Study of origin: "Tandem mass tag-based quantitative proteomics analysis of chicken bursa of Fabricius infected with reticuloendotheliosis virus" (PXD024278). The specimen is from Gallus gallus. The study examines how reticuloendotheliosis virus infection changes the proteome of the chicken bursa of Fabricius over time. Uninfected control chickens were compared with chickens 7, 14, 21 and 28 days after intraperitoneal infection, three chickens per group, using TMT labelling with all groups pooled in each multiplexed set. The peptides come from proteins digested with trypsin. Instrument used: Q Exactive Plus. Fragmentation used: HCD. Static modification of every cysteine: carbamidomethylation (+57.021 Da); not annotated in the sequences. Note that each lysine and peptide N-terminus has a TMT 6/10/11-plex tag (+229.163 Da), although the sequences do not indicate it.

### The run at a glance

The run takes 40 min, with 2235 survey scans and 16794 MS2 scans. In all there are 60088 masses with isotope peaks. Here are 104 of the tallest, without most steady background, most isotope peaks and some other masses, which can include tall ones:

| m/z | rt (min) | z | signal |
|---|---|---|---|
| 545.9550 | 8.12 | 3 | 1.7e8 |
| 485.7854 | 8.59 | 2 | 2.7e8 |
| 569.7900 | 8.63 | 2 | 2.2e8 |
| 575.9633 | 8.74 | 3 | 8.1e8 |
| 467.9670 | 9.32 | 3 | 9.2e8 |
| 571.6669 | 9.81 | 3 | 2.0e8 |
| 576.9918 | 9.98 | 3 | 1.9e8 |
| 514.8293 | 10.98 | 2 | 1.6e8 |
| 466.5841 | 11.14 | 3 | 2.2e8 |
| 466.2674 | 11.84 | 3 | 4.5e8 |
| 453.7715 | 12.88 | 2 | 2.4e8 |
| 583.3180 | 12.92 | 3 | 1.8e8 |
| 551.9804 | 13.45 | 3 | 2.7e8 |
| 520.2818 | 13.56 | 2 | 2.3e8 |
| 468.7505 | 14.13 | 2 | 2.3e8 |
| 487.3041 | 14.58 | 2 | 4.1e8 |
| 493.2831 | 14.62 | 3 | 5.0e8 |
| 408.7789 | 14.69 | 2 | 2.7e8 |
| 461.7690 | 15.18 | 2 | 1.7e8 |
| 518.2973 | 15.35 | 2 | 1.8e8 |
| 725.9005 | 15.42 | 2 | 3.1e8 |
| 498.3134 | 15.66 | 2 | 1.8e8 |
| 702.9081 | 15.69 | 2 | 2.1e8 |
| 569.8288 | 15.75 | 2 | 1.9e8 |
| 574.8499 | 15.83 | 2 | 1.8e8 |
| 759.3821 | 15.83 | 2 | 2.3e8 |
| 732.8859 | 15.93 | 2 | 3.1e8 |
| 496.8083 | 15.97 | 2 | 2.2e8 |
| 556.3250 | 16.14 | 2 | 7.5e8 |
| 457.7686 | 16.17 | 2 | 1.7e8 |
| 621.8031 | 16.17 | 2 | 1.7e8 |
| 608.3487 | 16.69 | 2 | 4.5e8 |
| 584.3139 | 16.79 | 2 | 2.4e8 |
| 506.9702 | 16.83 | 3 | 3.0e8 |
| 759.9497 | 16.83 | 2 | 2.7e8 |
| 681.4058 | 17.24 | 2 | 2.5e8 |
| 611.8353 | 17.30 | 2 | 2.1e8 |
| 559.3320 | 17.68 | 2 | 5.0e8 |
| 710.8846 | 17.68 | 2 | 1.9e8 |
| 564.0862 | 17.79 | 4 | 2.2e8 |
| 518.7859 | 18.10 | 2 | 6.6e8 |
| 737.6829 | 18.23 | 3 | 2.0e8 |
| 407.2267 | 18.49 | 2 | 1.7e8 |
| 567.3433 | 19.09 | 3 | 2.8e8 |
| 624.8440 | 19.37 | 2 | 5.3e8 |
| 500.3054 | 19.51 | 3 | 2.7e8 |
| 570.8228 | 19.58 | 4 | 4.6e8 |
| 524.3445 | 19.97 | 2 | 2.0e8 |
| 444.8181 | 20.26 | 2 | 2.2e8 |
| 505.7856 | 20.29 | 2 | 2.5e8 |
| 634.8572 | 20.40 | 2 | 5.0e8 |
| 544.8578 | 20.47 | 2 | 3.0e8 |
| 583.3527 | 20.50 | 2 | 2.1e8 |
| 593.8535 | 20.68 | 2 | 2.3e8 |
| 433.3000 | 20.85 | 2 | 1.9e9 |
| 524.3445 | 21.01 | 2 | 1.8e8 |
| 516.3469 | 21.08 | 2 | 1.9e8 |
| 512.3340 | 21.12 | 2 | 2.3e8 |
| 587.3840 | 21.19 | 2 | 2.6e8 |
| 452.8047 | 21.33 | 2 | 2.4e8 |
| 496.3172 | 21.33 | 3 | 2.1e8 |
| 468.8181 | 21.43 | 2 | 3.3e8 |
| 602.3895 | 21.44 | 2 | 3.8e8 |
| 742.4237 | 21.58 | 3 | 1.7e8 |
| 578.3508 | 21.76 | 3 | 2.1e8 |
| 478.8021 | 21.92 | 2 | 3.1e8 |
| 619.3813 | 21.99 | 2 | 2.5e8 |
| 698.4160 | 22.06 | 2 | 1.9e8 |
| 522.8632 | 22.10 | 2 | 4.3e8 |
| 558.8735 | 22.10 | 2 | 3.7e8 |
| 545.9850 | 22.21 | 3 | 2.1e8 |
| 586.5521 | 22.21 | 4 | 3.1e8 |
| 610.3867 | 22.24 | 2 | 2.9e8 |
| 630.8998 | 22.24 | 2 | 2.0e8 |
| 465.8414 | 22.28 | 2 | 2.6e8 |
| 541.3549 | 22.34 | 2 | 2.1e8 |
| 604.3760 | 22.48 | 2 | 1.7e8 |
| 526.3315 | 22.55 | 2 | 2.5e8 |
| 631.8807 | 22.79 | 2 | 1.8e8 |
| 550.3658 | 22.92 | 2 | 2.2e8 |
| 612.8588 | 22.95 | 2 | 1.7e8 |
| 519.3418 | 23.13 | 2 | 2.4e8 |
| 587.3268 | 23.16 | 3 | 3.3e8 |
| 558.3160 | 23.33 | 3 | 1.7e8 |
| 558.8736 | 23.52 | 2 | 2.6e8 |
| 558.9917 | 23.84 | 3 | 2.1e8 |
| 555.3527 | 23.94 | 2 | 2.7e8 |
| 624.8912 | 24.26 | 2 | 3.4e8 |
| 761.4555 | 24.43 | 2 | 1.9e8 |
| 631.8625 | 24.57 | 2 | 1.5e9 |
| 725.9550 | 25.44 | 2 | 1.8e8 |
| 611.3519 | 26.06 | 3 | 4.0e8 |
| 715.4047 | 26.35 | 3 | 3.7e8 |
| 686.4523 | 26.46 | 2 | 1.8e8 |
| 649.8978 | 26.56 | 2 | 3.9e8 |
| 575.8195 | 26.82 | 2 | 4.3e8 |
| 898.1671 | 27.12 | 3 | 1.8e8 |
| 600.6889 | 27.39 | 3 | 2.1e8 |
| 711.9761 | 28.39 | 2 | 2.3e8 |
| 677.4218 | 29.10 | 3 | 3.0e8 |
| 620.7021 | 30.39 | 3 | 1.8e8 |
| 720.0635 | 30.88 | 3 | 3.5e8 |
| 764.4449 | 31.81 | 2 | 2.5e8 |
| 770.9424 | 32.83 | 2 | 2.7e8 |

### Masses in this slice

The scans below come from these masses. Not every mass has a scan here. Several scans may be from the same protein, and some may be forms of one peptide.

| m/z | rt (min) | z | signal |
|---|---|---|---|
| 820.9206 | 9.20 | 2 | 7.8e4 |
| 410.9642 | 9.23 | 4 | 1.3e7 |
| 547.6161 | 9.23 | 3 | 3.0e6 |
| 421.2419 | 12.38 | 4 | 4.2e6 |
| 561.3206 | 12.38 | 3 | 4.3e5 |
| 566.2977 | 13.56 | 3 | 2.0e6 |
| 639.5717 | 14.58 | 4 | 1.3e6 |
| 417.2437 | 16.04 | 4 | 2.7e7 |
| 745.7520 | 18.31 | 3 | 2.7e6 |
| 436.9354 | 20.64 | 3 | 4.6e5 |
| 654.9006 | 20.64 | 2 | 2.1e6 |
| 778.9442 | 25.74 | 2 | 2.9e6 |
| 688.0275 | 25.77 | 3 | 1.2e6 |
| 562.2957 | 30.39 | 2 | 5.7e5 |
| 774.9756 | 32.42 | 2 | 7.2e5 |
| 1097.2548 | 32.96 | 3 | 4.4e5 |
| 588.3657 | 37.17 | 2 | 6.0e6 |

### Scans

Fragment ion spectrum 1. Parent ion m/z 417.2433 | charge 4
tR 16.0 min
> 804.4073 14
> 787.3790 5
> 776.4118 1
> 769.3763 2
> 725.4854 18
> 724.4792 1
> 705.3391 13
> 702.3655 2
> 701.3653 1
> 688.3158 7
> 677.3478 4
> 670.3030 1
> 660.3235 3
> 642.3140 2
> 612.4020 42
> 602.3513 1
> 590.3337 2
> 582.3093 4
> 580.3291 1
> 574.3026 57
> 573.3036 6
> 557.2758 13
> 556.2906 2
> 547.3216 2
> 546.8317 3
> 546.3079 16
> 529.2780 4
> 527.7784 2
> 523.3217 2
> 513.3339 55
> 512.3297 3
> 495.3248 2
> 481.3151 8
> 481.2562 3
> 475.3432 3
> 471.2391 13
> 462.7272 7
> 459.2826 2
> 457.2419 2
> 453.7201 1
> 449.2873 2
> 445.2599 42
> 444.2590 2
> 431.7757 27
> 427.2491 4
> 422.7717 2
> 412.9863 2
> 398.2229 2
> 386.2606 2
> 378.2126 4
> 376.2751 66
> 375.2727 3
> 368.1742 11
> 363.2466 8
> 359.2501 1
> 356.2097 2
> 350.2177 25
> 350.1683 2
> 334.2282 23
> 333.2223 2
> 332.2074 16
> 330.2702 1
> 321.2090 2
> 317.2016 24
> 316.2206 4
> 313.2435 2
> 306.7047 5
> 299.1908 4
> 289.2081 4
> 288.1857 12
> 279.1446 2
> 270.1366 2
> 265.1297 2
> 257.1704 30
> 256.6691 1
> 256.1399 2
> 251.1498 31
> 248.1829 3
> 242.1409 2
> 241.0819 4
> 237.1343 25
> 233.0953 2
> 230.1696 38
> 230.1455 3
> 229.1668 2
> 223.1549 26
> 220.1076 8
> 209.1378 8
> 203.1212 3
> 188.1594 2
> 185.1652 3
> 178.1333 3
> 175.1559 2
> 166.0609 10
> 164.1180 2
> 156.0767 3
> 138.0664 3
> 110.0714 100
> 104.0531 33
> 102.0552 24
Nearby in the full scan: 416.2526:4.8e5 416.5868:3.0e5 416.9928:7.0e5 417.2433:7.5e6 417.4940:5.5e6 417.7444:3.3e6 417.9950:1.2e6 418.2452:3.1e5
Peak annotations: 102.0552 immonium E | 104.0531 immonium M | 110.0714 immonium H | 209.1378 internal-VH-CO | 223.1549 internal-HL-CO | 230.1696 whole tag | 237.1343 internal-VH | 251.1498 internal-HL | 257.1704 y2^2+ | 288.1857 y5^3+ | 289.2081 a1 | 306.7047 y3^2+ | 317.2016 b1 | 321.2090 y6^3+ | 350.2177 internal-VHL | 359.2501 y1-NH3 | 363.2466 y4^2+ | 368.1742 internal-MVH | 376.2751 y1 | 412.9863 parent-NH3^4+ | 427.2491 b2-H2O | 431.7757 y5^2+ | 445.2599 b2 | 449.2873 internal-VHLV | 462.7272 b6-NH3^2+ | 471.2391 b6^2+ | 481.2562 internal-MVHL | 481.3151 y6^2+ | 495.3248 y2-H2O | 513.3339 y2 | 527.7784 b7^2+ | 546.3079 a3 | 546.8317 y7^2+ | 556.2906 b3-H2O | 557.2758 b3-NH3 | 574.3026 b3 | 602.3513 y8-H2O^2+ | 612.4020 y3 | 677.3478 a4 | 688.3158 b4-NH3 | 705.3391 b4 | 725.4854 y4 | 776.4118 a5 | 787.3790 b5-NH3 | 804.4073 b5
Proposed peptides:
* SQEMVHLVHK - 0.99
Source protein: CD44 antigen (CD44, A0A8V1A8P7)

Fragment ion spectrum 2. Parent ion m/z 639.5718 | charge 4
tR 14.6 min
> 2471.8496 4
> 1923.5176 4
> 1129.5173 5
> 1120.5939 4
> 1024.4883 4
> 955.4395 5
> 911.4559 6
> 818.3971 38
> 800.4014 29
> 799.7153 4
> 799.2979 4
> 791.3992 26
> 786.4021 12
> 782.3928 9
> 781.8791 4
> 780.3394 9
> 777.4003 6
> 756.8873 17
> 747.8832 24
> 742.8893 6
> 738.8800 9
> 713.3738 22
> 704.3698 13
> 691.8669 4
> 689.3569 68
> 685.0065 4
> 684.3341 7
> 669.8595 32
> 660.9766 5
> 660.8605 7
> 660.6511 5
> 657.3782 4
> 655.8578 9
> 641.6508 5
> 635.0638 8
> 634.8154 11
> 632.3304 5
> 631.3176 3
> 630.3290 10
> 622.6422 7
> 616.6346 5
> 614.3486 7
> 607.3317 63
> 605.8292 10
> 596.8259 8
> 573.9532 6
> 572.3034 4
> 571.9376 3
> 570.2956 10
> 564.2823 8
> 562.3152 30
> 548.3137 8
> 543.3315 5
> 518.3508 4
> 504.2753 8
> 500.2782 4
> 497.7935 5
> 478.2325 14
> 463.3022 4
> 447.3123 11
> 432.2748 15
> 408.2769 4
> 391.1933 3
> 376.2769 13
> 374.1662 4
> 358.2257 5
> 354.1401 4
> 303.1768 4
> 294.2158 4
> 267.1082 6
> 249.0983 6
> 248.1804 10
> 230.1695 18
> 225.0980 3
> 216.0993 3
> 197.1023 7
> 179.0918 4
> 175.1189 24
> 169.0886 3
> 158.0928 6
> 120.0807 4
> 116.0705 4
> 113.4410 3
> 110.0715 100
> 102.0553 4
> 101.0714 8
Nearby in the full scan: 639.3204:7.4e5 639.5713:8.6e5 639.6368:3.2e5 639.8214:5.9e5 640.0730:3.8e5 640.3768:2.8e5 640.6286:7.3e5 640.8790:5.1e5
Peak annotations: 101.0714 immonium Q | 102.0553 immonium E | 110.0715 immonium H | 120.0807 immonium F | 158.0928 y1-NH3 | 175.1189 y1 | 197.1023 internal-SH-CO | 216.0993 internal-SQ | 225.0980 internal-SH | 230.1695 whole tag | 249.0983 internal-HE-H2O | 267.1082 internal-HE | 294.2158 b1^2+ | 354.1401 internal-SHE | 374.1662 y3-NH3 | 391.1933 y3 | 432.2748 b3^2+ | 478.2325 y9^2+ | 497.7935 b4^2+ | 504.2753 y4 | 562.3152 b5^2+ | 596.8259 b6-H2O^2+ | 605.8292 b6^2+ | 622.6422 b12^3+ | 632.3304 y6 | 634.8154 parent-H2O^4+ | 635.0638 parent-NH3^4+ | 641.6508 b13^3+ | 660.6511 b14^3+ | 660.8605 b7-H2O^2+ | 669.8595 b7^2+ | 684.3341 b15^3+ | 689.3569 y7 | 704.3698 b8-H2O^2+ | 713.3738 b8^2+ | 747.8832 b9-H2O^2+ | 756.8873 b9^2+ | 791.3992 b10-H2O^2+ | 800.4014 b10^2+ | 818.3971 y8 | 1024.4883 y10-H2O | 1129.5173 y11
Proposed peptides:
* KFEMESQSSSHEGGALSER via the M+1 peak - 0.99
Source protein: Transcription factor 20 (TCF20, A0A8V0Y6B2)

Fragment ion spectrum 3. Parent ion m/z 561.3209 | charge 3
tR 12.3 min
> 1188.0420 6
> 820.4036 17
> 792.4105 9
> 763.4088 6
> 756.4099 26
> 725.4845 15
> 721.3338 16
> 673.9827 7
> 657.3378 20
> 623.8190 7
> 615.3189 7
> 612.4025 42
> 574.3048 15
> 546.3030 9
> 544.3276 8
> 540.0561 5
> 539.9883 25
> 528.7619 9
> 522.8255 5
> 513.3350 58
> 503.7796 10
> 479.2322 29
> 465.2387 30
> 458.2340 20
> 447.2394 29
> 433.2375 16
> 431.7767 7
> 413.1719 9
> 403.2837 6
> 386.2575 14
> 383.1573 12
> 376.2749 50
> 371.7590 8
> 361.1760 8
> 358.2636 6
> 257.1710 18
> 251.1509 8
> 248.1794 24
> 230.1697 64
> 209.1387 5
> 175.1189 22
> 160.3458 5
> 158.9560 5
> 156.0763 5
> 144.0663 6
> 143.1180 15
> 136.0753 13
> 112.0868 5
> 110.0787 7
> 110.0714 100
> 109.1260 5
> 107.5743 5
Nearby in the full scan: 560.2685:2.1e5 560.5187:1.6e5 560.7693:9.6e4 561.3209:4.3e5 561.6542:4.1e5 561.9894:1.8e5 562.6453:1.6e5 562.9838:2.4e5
Against scan 1, this peptide measures about 16.00 Da heavier. Recurring here: scan 1's b3, y1, y2, y2^2+, y3, y4 and y5^2+. Moved by the same mass, divided by the ion's charge: scan 1's b4 to 721.3338, b5 to 820.4036, b6^2+ to 479.2322.
Peak annotations: 110.0714 immonium H | 230.1697 whole tag | 251.1509 internal-HL | 257.1710 y2^2+ | 358.2636 y1-H2O | 376.2749 y1 | 431.7767 y5^2+ | 479.2322 b6^2+ | 513.3350 y2 | 539.9883 parent-CH4SO^3+ | 546.3030 a3 | 574.3048 b3 | 612.4025 y3 | 657.3378 b4-CH4SO | 721.3338 b4 | 725.4845 y4 | 756.4099 b5-CH4SO | 792.4105 a5 | 820.4036 b5
Proposed peptides:
* SQEM[Oxidation]VHLVHK - 0.99
Source protein: CD44 antigen (CD44, A0A8V1A8P7)

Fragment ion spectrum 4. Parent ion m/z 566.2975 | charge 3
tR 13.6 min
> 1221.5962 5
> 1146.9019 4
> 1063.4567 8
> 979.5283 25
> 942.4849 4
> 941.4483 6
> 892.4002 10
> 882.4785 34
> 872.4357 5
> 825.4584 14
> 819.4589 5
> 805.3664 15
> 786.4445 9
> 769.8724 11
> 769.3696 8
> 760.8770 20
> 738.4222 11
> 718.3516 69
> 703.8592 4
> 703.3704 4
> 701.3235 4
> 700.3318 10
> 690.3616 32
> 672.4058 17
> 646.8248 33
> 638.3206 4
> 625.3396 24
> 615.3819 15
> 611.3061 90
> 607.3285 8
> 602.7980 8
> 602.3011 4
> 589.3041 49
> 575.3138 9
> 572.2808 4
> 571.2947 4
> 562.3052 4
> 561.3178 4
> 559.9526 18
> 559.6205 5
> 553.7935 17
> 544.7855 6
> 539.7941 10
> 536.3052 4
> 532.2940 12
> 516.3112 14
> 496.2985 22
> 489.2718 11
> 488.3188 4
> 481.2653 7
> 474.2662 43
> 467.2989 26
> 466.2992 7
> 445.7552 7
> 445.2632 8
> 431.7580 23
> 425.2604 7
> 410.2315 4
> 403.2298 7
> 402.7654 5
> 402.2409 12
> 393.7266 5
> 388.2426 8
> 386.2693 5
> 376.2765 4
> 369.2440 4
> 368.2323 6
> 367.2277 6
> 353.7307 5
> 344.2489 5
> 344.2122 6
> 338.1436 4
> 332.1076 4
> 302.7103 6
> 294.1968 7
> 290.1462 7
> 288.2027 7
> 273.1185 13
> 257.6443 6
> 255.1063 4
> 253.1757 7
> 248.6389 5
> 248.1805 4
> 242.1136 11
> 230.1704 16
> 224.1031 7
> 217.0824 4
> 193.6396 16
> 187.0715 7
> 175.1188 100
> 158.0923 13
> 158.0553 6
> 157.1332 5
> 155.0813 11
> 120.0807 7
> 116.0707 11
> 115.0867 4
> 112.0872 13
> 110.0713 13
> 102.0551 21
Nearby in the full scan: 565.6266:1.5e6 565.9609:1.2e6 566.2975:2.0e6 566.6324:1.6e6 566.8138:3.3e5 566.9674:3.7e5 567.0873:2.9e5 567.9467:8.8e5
Peak annotations: 102.0551 immonium E | 110.0713 immonium H | 112.0872 immonium R-NH3 | 158.0923 y1-NH3 | 175.1188 y1 | 224.1031 internal-PGS-H2O | 230.1704 whole tag | 242.1136 internal-PGS | 288.2027 y2 | 338.1436 internal-EAH | 344.2122 b1 | 425.2604 y3 | 445.2632 b2 | 481.2653 y9-H2O^2+ | 496.2985 y4 | 532.2940 b3 | 561.3178 a4 | 571.2947 b4-H2O | 572.2808 b4-NH3 | 589.3041 b4 | 607.3285 y5-H2O | 625.3396 y5 | 690.3616 a5 | 701.3235 b5-NH3 | 718.3516 b5 | 738.4222 y6 | 825.4584 y7 | 872.4357 b7 | 882.4785 y8 | 941.4483 b8-H2O | 979.5283 y9
Proposed peptides:
* NTSGEPGSLEAHIR - 0.99
Source protein: KASH domain-containing protein (A0A8V0XFG4)

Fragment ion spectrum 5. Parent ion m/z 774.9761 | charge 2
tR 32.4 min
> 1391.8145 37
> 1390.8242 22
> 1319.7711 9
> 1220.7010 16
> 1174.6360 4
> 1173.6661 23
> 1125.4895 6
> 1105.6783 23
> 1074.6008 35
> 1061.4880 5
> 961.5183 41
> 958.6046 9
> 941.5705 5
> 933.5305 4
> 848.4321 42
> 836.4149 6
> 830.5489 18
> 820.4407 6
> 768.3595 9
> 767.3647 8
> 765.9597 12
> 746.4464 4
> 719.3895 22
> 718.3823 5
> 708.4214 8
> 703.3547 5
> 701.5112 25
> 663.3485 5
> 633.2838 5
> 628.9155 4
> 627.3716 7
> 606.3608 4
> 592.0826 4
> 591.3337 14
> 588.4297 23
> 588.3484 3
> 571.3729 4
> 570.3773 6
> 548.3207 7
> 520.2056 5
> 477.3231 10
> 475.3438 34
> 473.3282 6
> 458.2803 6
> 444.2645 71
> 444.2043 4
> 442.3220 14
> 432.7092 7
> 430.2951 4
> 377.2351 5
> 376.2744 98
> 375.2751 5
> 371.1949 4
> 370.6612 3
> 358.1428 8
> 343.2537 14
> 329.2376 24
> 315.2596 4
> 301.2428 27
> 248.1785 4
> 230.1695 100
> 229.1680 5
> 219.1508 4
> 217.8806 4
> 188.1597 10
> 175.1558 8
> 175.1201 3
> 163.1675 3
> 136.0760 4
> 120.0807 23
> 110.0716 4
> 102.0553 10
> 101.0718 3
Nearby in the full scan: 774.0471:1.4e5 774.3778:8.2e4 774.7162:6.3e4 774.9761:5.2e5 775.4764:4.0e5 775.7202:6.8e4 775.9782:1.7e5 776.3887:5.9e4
Peak annotations: 101.0718 immonium Q | 102.0553 immonium E | 120.0807 immonium F | 230.1695 whole tag | 301.2428 a1 | 329.2376 b1 | 376.2744 y1 | 444.2645 b2 | 475.3438 y2 | 520.2056 internal-DFQE | 588.4297 y3 | 591.3337 b3 | 701.5112 y4 | 719.3895 b4 | 765.9597 parent-H2O^2+ | 820.4407 a5 | 830.5489 y5 | 848.4321 b5 | 958.6046 y6 | 961.5183 b6 | 1074.6008 b7 | 1105.6783 y7 | 1173.6661 b8 | 1220.7010 y8
Proposed peptides:
* VDFQELLVK - 0.99
Source protein: Calcineurin-binding protein cabin-1 (CABIN1, A0A8V1ACV9)

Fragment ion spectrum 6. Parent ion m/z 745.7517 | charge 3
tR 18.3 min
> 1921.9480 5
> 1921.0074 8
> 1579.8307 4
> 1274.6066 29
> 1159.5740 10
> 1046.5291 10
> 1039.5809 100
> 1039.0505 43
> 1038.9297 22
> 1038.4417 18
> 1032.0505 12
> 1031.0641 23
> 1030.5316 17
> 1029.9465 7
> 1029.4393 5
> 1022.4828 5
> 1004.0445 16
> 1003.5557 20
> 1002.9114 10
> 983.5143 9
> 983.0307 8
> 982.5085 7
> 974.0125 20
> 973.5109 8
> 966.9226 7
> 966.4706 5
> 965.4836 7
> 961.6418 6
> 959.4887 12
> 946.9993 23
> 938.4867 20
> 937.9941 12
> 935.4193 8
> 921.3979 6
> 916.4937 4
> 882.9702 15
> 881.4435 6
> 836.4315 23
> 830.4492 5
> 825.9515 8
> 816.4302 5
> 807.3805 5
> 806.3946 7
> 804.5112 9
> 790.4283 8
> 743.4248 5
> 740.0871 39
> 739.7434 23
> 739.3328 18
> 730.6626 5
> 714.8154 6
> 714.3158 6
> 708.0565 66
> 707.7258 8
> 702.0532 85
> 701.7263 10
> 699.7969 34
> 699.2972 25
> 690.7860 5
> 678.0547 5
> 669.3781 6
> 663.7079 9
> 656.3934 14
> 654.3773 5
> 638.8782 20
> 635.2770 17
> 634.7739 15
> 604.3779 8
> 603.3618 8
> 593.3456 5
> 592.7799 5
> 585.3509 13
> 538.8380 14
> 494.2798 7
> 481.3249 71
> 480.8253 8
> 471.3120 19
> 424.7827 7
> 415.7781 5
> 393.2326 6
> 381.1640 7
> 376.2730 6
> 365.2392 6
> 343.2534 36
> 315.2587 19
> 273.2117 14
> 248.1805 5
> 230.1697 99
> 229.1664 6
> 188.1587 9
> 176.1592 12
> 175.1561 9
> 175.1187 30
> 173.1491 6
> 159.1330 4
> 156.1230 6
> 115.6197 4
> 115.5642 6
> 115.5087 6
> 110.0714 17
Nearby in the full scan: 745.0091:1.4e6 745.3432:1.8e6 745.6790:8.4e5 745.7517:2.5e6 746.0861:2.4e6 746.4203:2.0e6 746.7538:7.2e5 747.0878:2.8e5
Peak annotations: 230.1697 whole tag | 315.2587 a1 | 343.2534 b1 | 471.3120 b2 | 481.3249 y4^2+ | 538.8380 y5^2+ | 585.3509 b3 | 603.3618 y6^2+ | 604.3779 y3 | 638.8782 y7^2+ | 656.3934 b4 | 739.7434 parent-H2O^3+ | 740.0871 parent-NH3^3+ | 743.4248 b5 | 790.4283 y10^2+ | 816.4302 b11^2+ | 825.9515 y11^2+ | 830.4492 b6 | 882.9702 y12^2+ | 937.9941 y13-H2O^2+ | 938.4867 y13-NH3^2+ | 946.9993 y13^2+ | 959.4887 b7 | 961.6418 y4 | 1030.5316 b8 | 1159.5740 b9 | 1274.6066 b10 | 1579.8307 y10
Proposed peptides:
* LQNASSEAEDKKDL - 0.99
Source protein: Endoplasmic reticulum transmembrane protein (BCAP29, E1C310)

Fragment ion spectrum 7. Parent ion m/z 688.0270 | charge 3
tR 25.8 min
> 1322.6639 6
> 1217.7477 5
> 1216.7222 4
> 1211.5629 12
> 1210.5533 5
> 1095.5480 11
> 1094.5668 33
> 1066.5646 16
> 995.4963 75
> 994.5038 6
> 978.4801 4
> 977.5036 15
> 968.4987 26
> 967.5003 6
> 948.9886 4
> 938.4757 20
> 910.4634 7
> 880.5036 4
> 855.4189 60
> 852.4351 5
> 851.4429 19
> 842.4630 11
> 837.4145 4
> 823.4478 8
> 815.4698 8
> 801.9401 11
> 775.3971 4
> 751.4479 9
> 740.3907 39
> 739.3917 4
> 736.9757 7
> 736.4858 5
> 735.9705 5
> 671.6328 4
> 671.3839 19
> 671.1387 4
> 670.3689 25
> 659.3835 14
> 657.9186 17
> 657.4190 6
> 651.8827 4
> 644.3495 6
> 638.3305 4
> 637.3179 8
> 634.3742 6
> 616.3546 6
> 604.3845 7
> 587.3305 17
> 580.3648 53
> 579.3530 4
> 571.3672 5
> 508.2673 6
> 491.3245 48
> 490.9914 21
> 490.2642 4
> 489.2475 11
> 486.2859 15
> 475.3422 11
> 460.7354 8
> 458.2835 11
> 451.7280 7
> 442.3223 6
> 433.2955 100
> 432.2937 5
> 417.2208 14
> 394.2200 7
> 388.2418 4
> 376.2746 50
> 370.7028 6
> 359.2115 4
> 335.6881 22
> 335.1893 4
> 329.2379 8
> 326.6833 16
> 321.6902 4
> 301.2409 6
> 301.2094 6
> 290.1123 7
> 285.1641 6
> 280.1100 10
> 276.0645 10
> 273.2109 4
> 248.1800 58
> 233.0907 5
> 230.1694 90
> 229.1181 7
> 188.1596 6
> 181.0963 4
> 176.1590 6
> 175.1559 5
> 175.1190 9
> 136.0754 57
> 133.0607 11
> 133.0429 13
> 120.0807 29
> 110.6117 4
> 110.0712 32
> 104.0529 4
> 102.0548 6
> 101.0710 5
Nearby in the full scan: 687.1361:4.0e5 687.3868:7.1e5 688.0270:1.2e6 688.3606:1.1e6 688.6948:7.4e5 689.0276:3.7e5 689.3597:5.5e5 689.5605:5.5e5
Peak annotations: 101.0710 immonium Q | 120.0807 immonium F | 133.0429 immonium C(cam) | 136.0754 immonium Y | 229.1181 internal-ID | 230.1694 whole tag | 273.2109 a1 | 276.0645 internal-DC | 301.2094 b1 | 370.7028 y4^2+ | 376.2746 y1 | 433.2955 y2 | 486.2859 b3 | 580.3648 y3 | 587.3305 b4 | 670.3689 b5-H2O | 740.3907 y4 | 823.4478 a6 | 837.4145 y5-H2O | 851.4429 b6 | 855.4189 y5 | 938.4757 b7 | 967.5003 a8 | 968.4987 y6 | 978.4801 b8-NH3 | 995.4963 b8 | 1066.5646 a9 | 1094.5668 b9 | 1322.6639 b11
Proposed peptides:
* AGQTTYSGVIDCFGK - 0.99
Source protein: Solute carrier family 25 member 12 (SLC25A12, A0A8V0ZPU4)

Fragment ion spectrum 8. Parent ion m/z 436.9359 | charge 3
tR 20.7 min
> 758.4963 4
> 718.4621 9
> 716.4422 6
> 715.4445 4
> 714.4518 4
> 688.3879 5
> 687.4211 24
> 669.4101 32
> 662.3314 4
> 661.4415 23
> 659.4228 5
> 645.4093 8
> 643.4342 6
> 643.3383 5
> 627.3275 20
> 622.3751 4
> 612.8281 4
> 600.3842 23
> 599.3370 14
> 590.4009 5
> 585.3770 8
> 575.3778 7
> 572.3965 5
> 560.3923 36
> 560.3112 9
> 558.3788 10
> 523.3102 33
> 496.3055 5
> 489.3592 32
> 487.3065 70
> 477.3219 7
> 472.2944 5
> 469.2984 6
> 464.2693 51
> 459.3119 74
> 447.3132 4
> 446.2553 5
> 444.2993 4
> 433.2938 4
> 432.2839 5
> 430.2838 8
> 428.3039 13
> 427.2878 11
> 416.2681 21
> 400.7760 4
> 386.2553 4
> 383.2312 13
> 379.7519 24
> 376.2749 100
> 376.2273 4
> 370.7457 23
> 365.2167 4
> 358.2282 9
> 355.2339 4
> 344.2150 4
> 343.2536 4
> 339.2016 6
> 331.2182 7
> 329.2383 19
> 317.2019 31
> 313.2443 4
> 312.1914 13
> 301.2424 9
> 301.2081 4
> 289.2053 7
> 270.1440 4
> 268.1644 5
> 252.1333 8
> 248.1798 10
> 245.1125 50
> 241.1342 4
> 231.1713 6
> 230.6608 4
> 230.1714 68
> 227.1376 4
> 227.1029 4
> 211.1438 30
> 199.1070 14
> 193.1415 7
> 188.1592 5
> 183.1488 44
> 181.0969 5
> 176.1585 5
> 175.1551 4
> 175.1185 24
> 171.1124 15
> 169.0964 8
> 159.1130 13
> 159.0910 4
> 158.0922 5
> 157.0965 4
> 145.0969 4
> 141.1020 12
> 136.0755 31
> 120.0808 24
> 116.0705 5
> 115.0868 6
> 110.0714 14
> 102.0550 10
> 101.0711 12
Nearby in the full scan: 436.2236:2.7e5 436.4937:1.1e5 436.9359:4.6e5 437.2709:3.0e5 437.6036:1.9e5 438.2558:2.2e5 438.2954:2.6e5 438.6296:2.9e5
Peak annotations: 230.1714 whole tag | 301.2424 a1 | 329.2383 b1 | 376.2749 y1 | 416.2681 b2 | 459.3119 a3 | 469.2984 b3-H2O | 487.3065 b3 | 523.3102 y2 | 558.3788 y3-CH4SO | 572.3965 a4 | 600.3842 b4 | 622.3751 y3 | 645.4093 y4-CH4SO | 659.4228 a5 | 669.4101 b5-H2O | 687.4211 b5 | 758.4963 y5-CH4SO
Proposed peptides:
* VSALSVM[Oxidation]K - 0.99
Source protein: Solute carrier family 25 member 12 (SLC25A12, A0A8V0ZPU4)

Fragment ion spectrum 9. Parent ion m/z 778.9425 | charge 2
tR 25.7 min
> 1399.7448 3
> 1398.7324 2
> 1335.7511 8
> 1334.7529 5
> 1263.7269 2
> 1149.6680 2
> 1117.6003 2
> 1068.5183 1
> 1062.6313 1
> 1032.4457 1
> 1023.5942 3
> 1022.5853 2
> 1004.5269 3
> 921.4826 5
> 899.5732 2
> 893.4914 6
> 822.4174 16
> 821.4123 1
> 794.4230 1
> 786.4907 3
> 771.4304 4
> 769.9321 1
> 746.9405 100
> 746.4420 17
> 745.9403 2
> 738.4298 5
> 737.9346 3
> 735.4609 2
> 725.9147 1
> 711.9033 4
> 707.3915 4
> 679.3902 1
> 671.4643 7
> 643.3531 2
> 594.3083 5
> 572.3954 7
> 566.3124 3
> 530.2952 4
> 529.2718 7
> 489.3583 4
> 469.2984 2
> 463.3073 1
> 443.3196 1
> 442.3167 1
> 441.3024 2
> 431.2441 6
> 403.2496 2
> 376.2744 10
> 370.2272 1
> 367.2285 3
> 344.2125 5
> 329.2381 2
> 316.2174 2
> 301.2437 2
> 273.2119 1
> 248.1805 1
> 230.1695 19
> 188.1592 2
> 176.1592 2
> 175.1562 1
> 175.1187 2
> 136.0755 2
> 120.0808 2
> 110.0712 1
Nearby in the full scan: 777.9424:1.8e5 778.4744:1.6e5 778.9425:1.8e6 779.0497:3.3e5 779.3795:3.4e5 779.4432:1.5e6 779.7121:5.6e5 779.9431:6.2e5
Peak annotations: 136.0755 immonium Y | 230.1695 whole tag | 316.2174 a1 | 344.2125 b1 | 376.2744 y1 | 403.2496 a2 | 431.2441 b2 | 489.3583 y2 | 566.3124 a3 | 572.3954 y3-CH4SO | 594.3083 b3 | 671.4643 y4-CH4SO | 707.3915 b4 | 735.4609 y4 | 746.9405 parent-CH4SO^2+ | 769.9321 parent-H2O^2+ | 786.4907 y5-CH4SO | 794.4230 a5 | 822.4174 b5 | 893.4914 a6 | 899.5732 y6-CH4SO | 921.4826 b6 | 1004.5269 b7-CH4SO | 1062.6313 y7-CH4SO | 1068.5183 b7 | 1117.6003 b8-CH4SO | 1149.6680 y8-CH4SO
Proposed peptides:
* NSYLDVM[Oxidation]LK - 0.99
Source protein: Protein disulfide-isomerase A6 (PDIA6, A0A8V0XGH4)

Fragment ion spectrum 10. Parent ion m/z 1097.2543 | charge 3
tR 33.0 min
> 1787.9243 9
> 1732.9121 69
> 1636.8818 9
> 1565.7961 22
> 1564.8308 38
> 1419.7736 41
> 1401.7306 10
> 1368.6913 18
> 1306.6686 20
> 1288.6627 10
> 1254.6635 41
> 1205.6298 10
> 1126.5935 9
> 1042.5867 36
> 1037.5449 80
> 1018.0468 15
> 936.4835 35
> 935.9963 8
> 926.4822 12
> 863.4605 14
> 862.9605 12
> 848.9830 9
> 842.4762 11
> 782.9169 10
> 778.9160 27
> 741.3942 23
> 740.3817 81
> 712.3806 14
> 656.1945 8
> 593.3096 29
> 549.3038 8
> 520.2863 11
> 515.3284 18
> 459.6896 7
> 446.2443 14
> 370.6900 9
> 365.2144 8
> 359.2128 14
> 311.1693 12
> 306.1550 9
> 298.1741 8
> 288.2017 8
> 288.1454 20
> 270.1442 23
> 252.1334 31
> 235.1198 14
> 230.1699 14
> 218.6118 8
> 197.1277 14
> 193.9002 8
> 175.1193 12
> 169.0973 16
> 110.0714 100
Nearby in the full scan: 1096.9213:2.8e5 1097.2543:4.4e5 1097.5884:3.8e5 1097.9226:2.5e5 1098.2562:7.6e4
Peak annotations: 110.0714 immonium H | 169.0973 internal-PA | 175.1193 y1 | 197.1277 internal-PV | 230.1699 whole tag | 235.1198 internal-HP | 252.1334 internal-TPA-H2O | 270.1442 internal-TPA | 288.2017 y2 | 298.1741 internal-PVT | 306.1550 internal-HPA | 311.1693 internal-PVN | 359.2128 b1 | 365.2144 internal-PAPV | 446.2443 b2 | 515.3284 y4 | 520.2863 internal-PATLH | 593.3096 b3 | 712.3806 a4 | 740.3817 b4 | 778.9160 b12^2+ | 782.9169 y14^2+ | 842.4762 y7 | 862.9605 b14^2+ | 863.4605 b14^2+ 13C | 926.4822 y17-H2O^2+ | 1018.0468 b17^2+ | 1037.5449 b7 | 1042.5867 y9 | 1126.5935 y21^2+ | 1205.6298 b9 | 1254.6635 y11 | 1288.6627 b10-H2O | 1306.6686 b10 | 1368.6913 y12 | 1419.7736 b11 | 1564.8308 y14 | 1732.9121 y16
Proposed peptides:
* ESFFPVTPATLHPAPVNPDTVTPENLLR via the M+1 peak - 0.99
Source protein: Calcineurin-binding protein cabin-1 (CABIN1, A0A8V1ACV9)

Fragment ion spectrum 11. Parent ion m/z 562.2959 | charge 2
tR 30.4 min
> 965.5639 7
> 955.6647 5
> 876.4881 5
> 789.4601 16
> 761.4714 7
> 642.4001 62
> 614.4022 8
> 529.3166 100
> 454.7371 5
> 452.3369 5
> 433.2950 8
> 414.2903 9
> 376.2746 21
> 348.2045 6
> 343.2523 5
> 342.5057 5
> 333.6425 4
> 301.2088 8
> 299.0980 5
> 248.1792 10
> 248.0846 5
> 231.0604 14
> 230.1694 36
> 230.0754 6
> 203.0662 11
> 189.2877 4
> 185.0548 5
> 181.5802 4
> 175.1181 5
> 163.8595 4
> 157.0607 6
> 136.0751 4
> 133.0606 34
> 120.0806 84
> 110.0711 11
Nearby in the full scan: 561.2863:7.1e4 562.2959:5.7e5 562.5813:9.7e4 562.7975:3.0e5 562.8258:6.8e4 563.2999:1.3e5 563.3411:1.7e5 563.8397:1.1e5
Peak annotations: 120.0806 immonium F | 133.0606 y1 | 185.0548 internal-SD-H2O | 203.0662 internal-SD | 230.0754 y2-H2O | 230.1694 whole tag | 231.0604 y2-NH3 | 248.0846 y2 | 301.2088 b1 | 414.2903 b2 | 529.3166 b3 | 614.4022 a4 | 642.4001 b4 | 761.4714 a5 | 789.4601 b5 | 876.4881 b6
Proposed peptides:
* ALDLFSDN - 0.99
Source protein: Protein disulfide-isomerase A6 (PDIA6, A0A8V0XGH4)

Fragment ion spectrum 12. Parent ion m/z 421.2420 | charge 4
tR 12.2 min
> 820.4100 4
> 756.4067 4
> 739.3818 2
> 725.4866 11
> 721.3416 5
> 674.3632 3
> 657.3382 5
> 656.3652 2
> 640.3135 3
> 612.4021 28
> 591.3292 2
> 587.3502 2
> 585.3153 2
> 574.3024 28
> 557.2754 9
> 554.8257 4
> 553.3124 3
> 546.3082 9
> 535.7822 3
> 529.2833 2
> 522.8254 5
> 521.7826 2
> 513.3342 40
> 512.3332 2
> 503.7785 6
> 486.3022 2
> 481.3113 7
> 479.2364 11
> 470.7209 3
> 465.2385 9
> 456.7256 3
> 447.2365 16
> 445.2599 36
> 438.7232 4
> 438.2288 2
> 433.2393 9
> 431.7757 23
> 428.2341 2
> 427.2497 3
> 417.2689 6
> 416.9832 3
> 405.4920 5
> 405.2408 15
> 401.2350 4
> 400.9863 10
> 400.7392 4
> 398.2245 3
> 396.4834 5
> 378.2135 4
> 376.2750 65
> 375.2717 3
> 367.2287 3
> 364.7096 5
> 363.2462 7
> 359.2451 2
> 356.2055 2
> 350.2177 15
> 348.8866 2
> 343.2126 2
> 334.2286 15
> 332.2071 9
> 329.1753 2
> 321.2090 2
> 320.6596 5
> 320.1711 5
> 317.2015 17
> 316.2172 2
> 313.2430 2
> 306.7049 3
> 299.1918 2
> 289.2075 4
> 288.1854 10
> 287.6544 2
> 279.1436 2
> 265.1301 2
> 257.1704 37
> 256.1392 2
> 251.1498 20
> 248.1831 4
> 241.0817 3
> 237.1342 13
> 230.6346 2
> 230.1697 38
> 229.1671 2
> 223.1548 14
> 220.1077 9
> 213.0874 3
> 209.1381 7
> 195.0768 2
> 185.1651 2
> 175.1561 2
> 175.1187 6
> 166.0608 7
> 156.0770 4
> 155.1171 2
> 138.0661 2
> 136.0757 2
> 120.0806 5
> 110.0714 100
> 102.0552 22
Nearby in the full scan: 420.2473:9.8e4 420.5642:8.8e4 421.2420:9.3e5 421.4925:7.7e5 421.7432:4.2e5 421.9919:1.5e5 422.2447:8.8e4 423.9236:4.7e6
The same neutral mass as scan 3, in a different charge state and at about the same time. Recurring here: scan 3's b5, b6^2+, y1, y2, y2^2+, y3, y4 and y5^2+.
Peak annotations: 102.0552 immonium E | 110.0714 immonium H | 209.1381 internal-VH-CO | 223.1548 internal-HL-CO | 230.1697 whole tag | 237.1342 internal-VH | 251.1498 internal-HL | 257.1704 y2^2+ | 288.1854 y5^3+ | 289.2075 a1 | 306.7049 y3^2+ | 317.2015 b1 | 321.2090 y6^3+ | 350.2177 internal-VHL | 359.2451 y1-NH3 | 363.2462 y4^2+ | 376.2750 y1 | 405.2408 parent-CH4SO^4+ | 405.4920 parent-CH4SO^4+ 13C | 416.9832 parent-NH3^4+ | 417.2689 a2 | 427.2497 b2-H2O | 428.2341 b2-NH3 | 431.7757 y5^2+ | 445.2599 b2 | 470.7209 b6-NH3^2+ | 479.2364 b6^2+ | 481.3113 y6^2+ | 513.3342 y2 | 522.8254 y7-CH4SO^2+ | 535.7822 b7^2+ | 546.3082 a3 | 554.8257 y7^2+ | 557.2754 b3-NH3 | 574.3024 b3 | 585.3153 b8^2+ | 612.4021 y3 | 657.3382 b4-CH4SO | 721.3416 b4 | 725.4866 y4 | 756.4067 b5-CH4SO | 820.4100 b5
Proposed peptides:
* SQEM[Oxidation]VHLVHK - 0.99
Source protein: CD44 antigen (CD44, A0A8V1A8P7)

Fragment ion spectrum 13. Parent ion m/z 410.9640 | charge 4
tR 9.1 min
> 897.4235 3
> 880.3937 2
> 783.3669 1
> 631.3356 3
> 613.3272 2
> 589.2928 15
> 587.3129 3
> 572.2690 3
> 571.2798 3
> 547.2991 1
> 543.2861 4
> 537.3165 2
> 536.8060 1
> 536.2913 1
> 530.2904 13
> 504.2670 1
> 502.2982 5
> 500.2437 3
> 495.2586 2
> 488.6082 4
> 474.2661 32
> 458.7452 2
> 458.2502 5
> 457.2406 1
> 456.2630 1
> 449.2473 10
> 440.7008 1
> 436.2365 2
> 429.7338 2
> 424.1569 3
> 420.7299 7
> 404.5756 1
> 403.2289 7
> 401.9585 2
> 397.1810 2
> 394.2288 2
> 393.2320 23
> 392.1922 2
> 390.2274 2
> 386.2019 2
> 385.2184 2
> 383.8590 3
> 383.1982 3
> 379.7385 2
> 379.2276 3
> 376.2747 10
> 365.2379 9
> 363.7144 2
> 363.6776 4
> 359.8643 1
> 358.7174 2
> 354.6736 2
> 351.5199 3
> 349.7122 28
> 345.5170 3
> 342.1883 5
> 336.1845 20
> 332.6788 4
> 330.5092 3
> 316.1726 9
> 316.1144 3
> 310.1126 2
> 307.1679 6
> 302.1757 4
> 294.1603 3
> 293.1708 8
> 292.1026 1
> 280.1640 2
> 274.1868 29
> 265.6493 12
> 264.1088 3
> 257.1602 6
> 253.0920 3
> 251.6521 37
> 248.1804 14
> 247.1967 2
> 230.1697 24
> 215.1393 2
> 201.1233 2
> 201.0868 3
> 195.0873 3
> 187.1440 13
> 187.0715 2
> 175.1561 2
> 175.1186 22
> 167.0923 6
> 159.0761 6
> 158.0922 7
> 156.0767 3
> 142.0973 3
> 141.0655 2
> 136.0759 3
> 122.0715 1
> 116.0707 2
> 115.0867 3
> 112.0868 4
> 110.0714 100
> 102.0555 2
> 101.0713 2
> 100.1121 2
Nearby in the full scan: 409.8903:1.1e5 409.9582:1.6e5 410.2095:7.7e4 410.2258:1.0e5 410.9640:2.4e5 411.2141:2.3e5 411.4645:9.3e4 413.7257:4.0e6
Peak annotations: 102.0555 immonium E | 110.0714 immonium H | 112.0868 immonium R-NH3 | 136.0759 immonium Y | 158.0922 y1-NH3 | 159.0761 internal-N[Deamidated]A-CO | 167.0923 internal-GH-CO | 175.1186 y1 | 187.0715 internal-N[Deamidated]A | 187.1440 internal-TI-CO | 195.0873 internal-GH | 201.0868 internal-AE | 215.1393 internal-TI | 230.1697 whole tag | 253.0920 internal-HN[Deamidated] | 257.1602 y2-NH3 | 265.6493 b2^2+ | 274.1868 y2 | 307.1679 b3-H2O^2+ | 310.1126 internal-GHN[Deamidated] | 316.1144 internal-N[Deamidated]AE | 316.1726 b3^2+ | 351.5199 b7^3+ | 354.6736 y6-H2O^2+ | 363.6776 y6^2+ | 363.7144 b4-H2O^2+ | 365.2379 a1 | 385.2184 y3-H2O | 386.2019 y3-NH3 | 392.1922 y7^2+ | 393.2320 b1 | 403.2289 y3 | 420.7299 b5-H2O^2+ | 424.1569 internal-NGHN[Deamidated] | 429.7338 b5^2+ | 440.7008 y8-NH3^2+ | 449.2473 b6-H2O^2+ | 457.2406 y4-NH3 | 458.2502 b6^2+ | 474.2661 y4 | 502.2982 a2 | 530.2904 b2 | 571.2798 y5-H2O | 572.2690 y5-NH3 | 589.2928 y5 | 613.3272 b3-H2O | 631.3356 b3 | 783.3669 y7 | 880.3937 y8-NH3 | 897.4235 y8
Proposed peptides:
* YHTINGHN[Deamidated]AEVR - 0.99
Source protein: Heterogeneous nuclear ribonucleoprotein A2/B1 (HNRNPA2B1, Q5ZME1)

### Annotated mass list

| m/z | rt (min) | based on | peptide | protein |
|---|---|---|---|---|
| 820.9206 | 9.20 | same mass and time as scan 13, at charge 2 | YHTINGHN[Deamidated]AEVR | HNRNPA2B1 |
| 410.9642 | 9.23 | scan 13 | YHTINGHN[Deamidated]AEVR | HNRNPA2B1 |
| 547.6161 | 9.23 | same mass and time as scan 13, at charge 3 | YHTINGHN[Deamidated]AEVR | HNRNPA2B1 |
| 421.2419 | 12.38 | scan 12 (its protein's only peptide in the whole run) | SQEM[Oxidation]VHLVHK | CD44 (rests on one peptide) |
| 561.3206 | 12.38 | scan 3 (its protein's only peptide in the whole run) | SQEM[Oxidation]VHLVHK | CD44 (rests on one peptide) |
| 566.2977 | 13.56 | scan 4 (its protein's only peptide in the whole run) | NTSGEPGSLEAHIR | KASH domain-containing protein (A0A8V0XFG4) (rests on one peptide) |
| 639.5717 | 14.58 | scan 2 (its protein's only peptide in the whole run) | KFEMESQSSSHEGGALSER via the M+1 peak | TCF20 (rests on one peptide) |
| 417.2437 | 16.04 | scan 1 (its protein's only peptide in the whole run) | SQEMVHLVHK | CD44 (rests on one peptide) |
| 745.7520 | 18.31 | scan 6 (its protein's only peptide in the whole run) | LQNASSEAEDKKDL | BCAP29 (rests on one peptide) |
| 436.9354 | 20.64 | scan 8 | VSALSVM[Oxidation]K | SLC25A12 |
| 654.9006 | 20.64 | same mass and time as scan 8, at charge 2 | VSALSVM[Oxidation]K | SLC25A12 |
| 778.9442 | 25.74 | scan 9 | NSYLDVM[Oxidation]LK | PDIA6 |
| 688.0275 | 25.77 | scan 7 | AGQTTYSGVIDCFGK | SLC25A12 |
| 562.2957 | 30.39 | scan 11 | ALDLFSDN | PDIA6 |
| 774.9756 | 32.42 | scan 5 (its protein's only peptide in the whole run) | VDFQELLVK | CABIN1 (rests on one peptide) |
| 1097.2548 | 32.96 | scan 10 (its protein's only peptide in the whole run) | ESFFPVTPATLHPAPVNPDTVTPENLLR via the M+1 peak | CABIN1 (rests on one peptide) |
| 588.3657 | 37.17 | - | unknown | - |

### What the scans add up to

- Scans 5 and 10: 2 peptides of Calcineurin-binding protein cabin-1 (CABIN1, A0A8V1ACV9). These scans cover residues 412-420 and 1922-1949 of its 2180 residues.
- Scans 7 and 8: 2 peptides of Solute carrier family 25 member 12 (SLC25A12, A0A8V0ZPU4). These scans cover residues 468-475 and 554-568 of its 676 residues.
- Scans 9 and 11: 2 peptides of Protein disulfide-isomerase A6 (PDIA6, A0A8V0XGH4). These scans cover residues 271-278 and 320-328 of its 447 residues.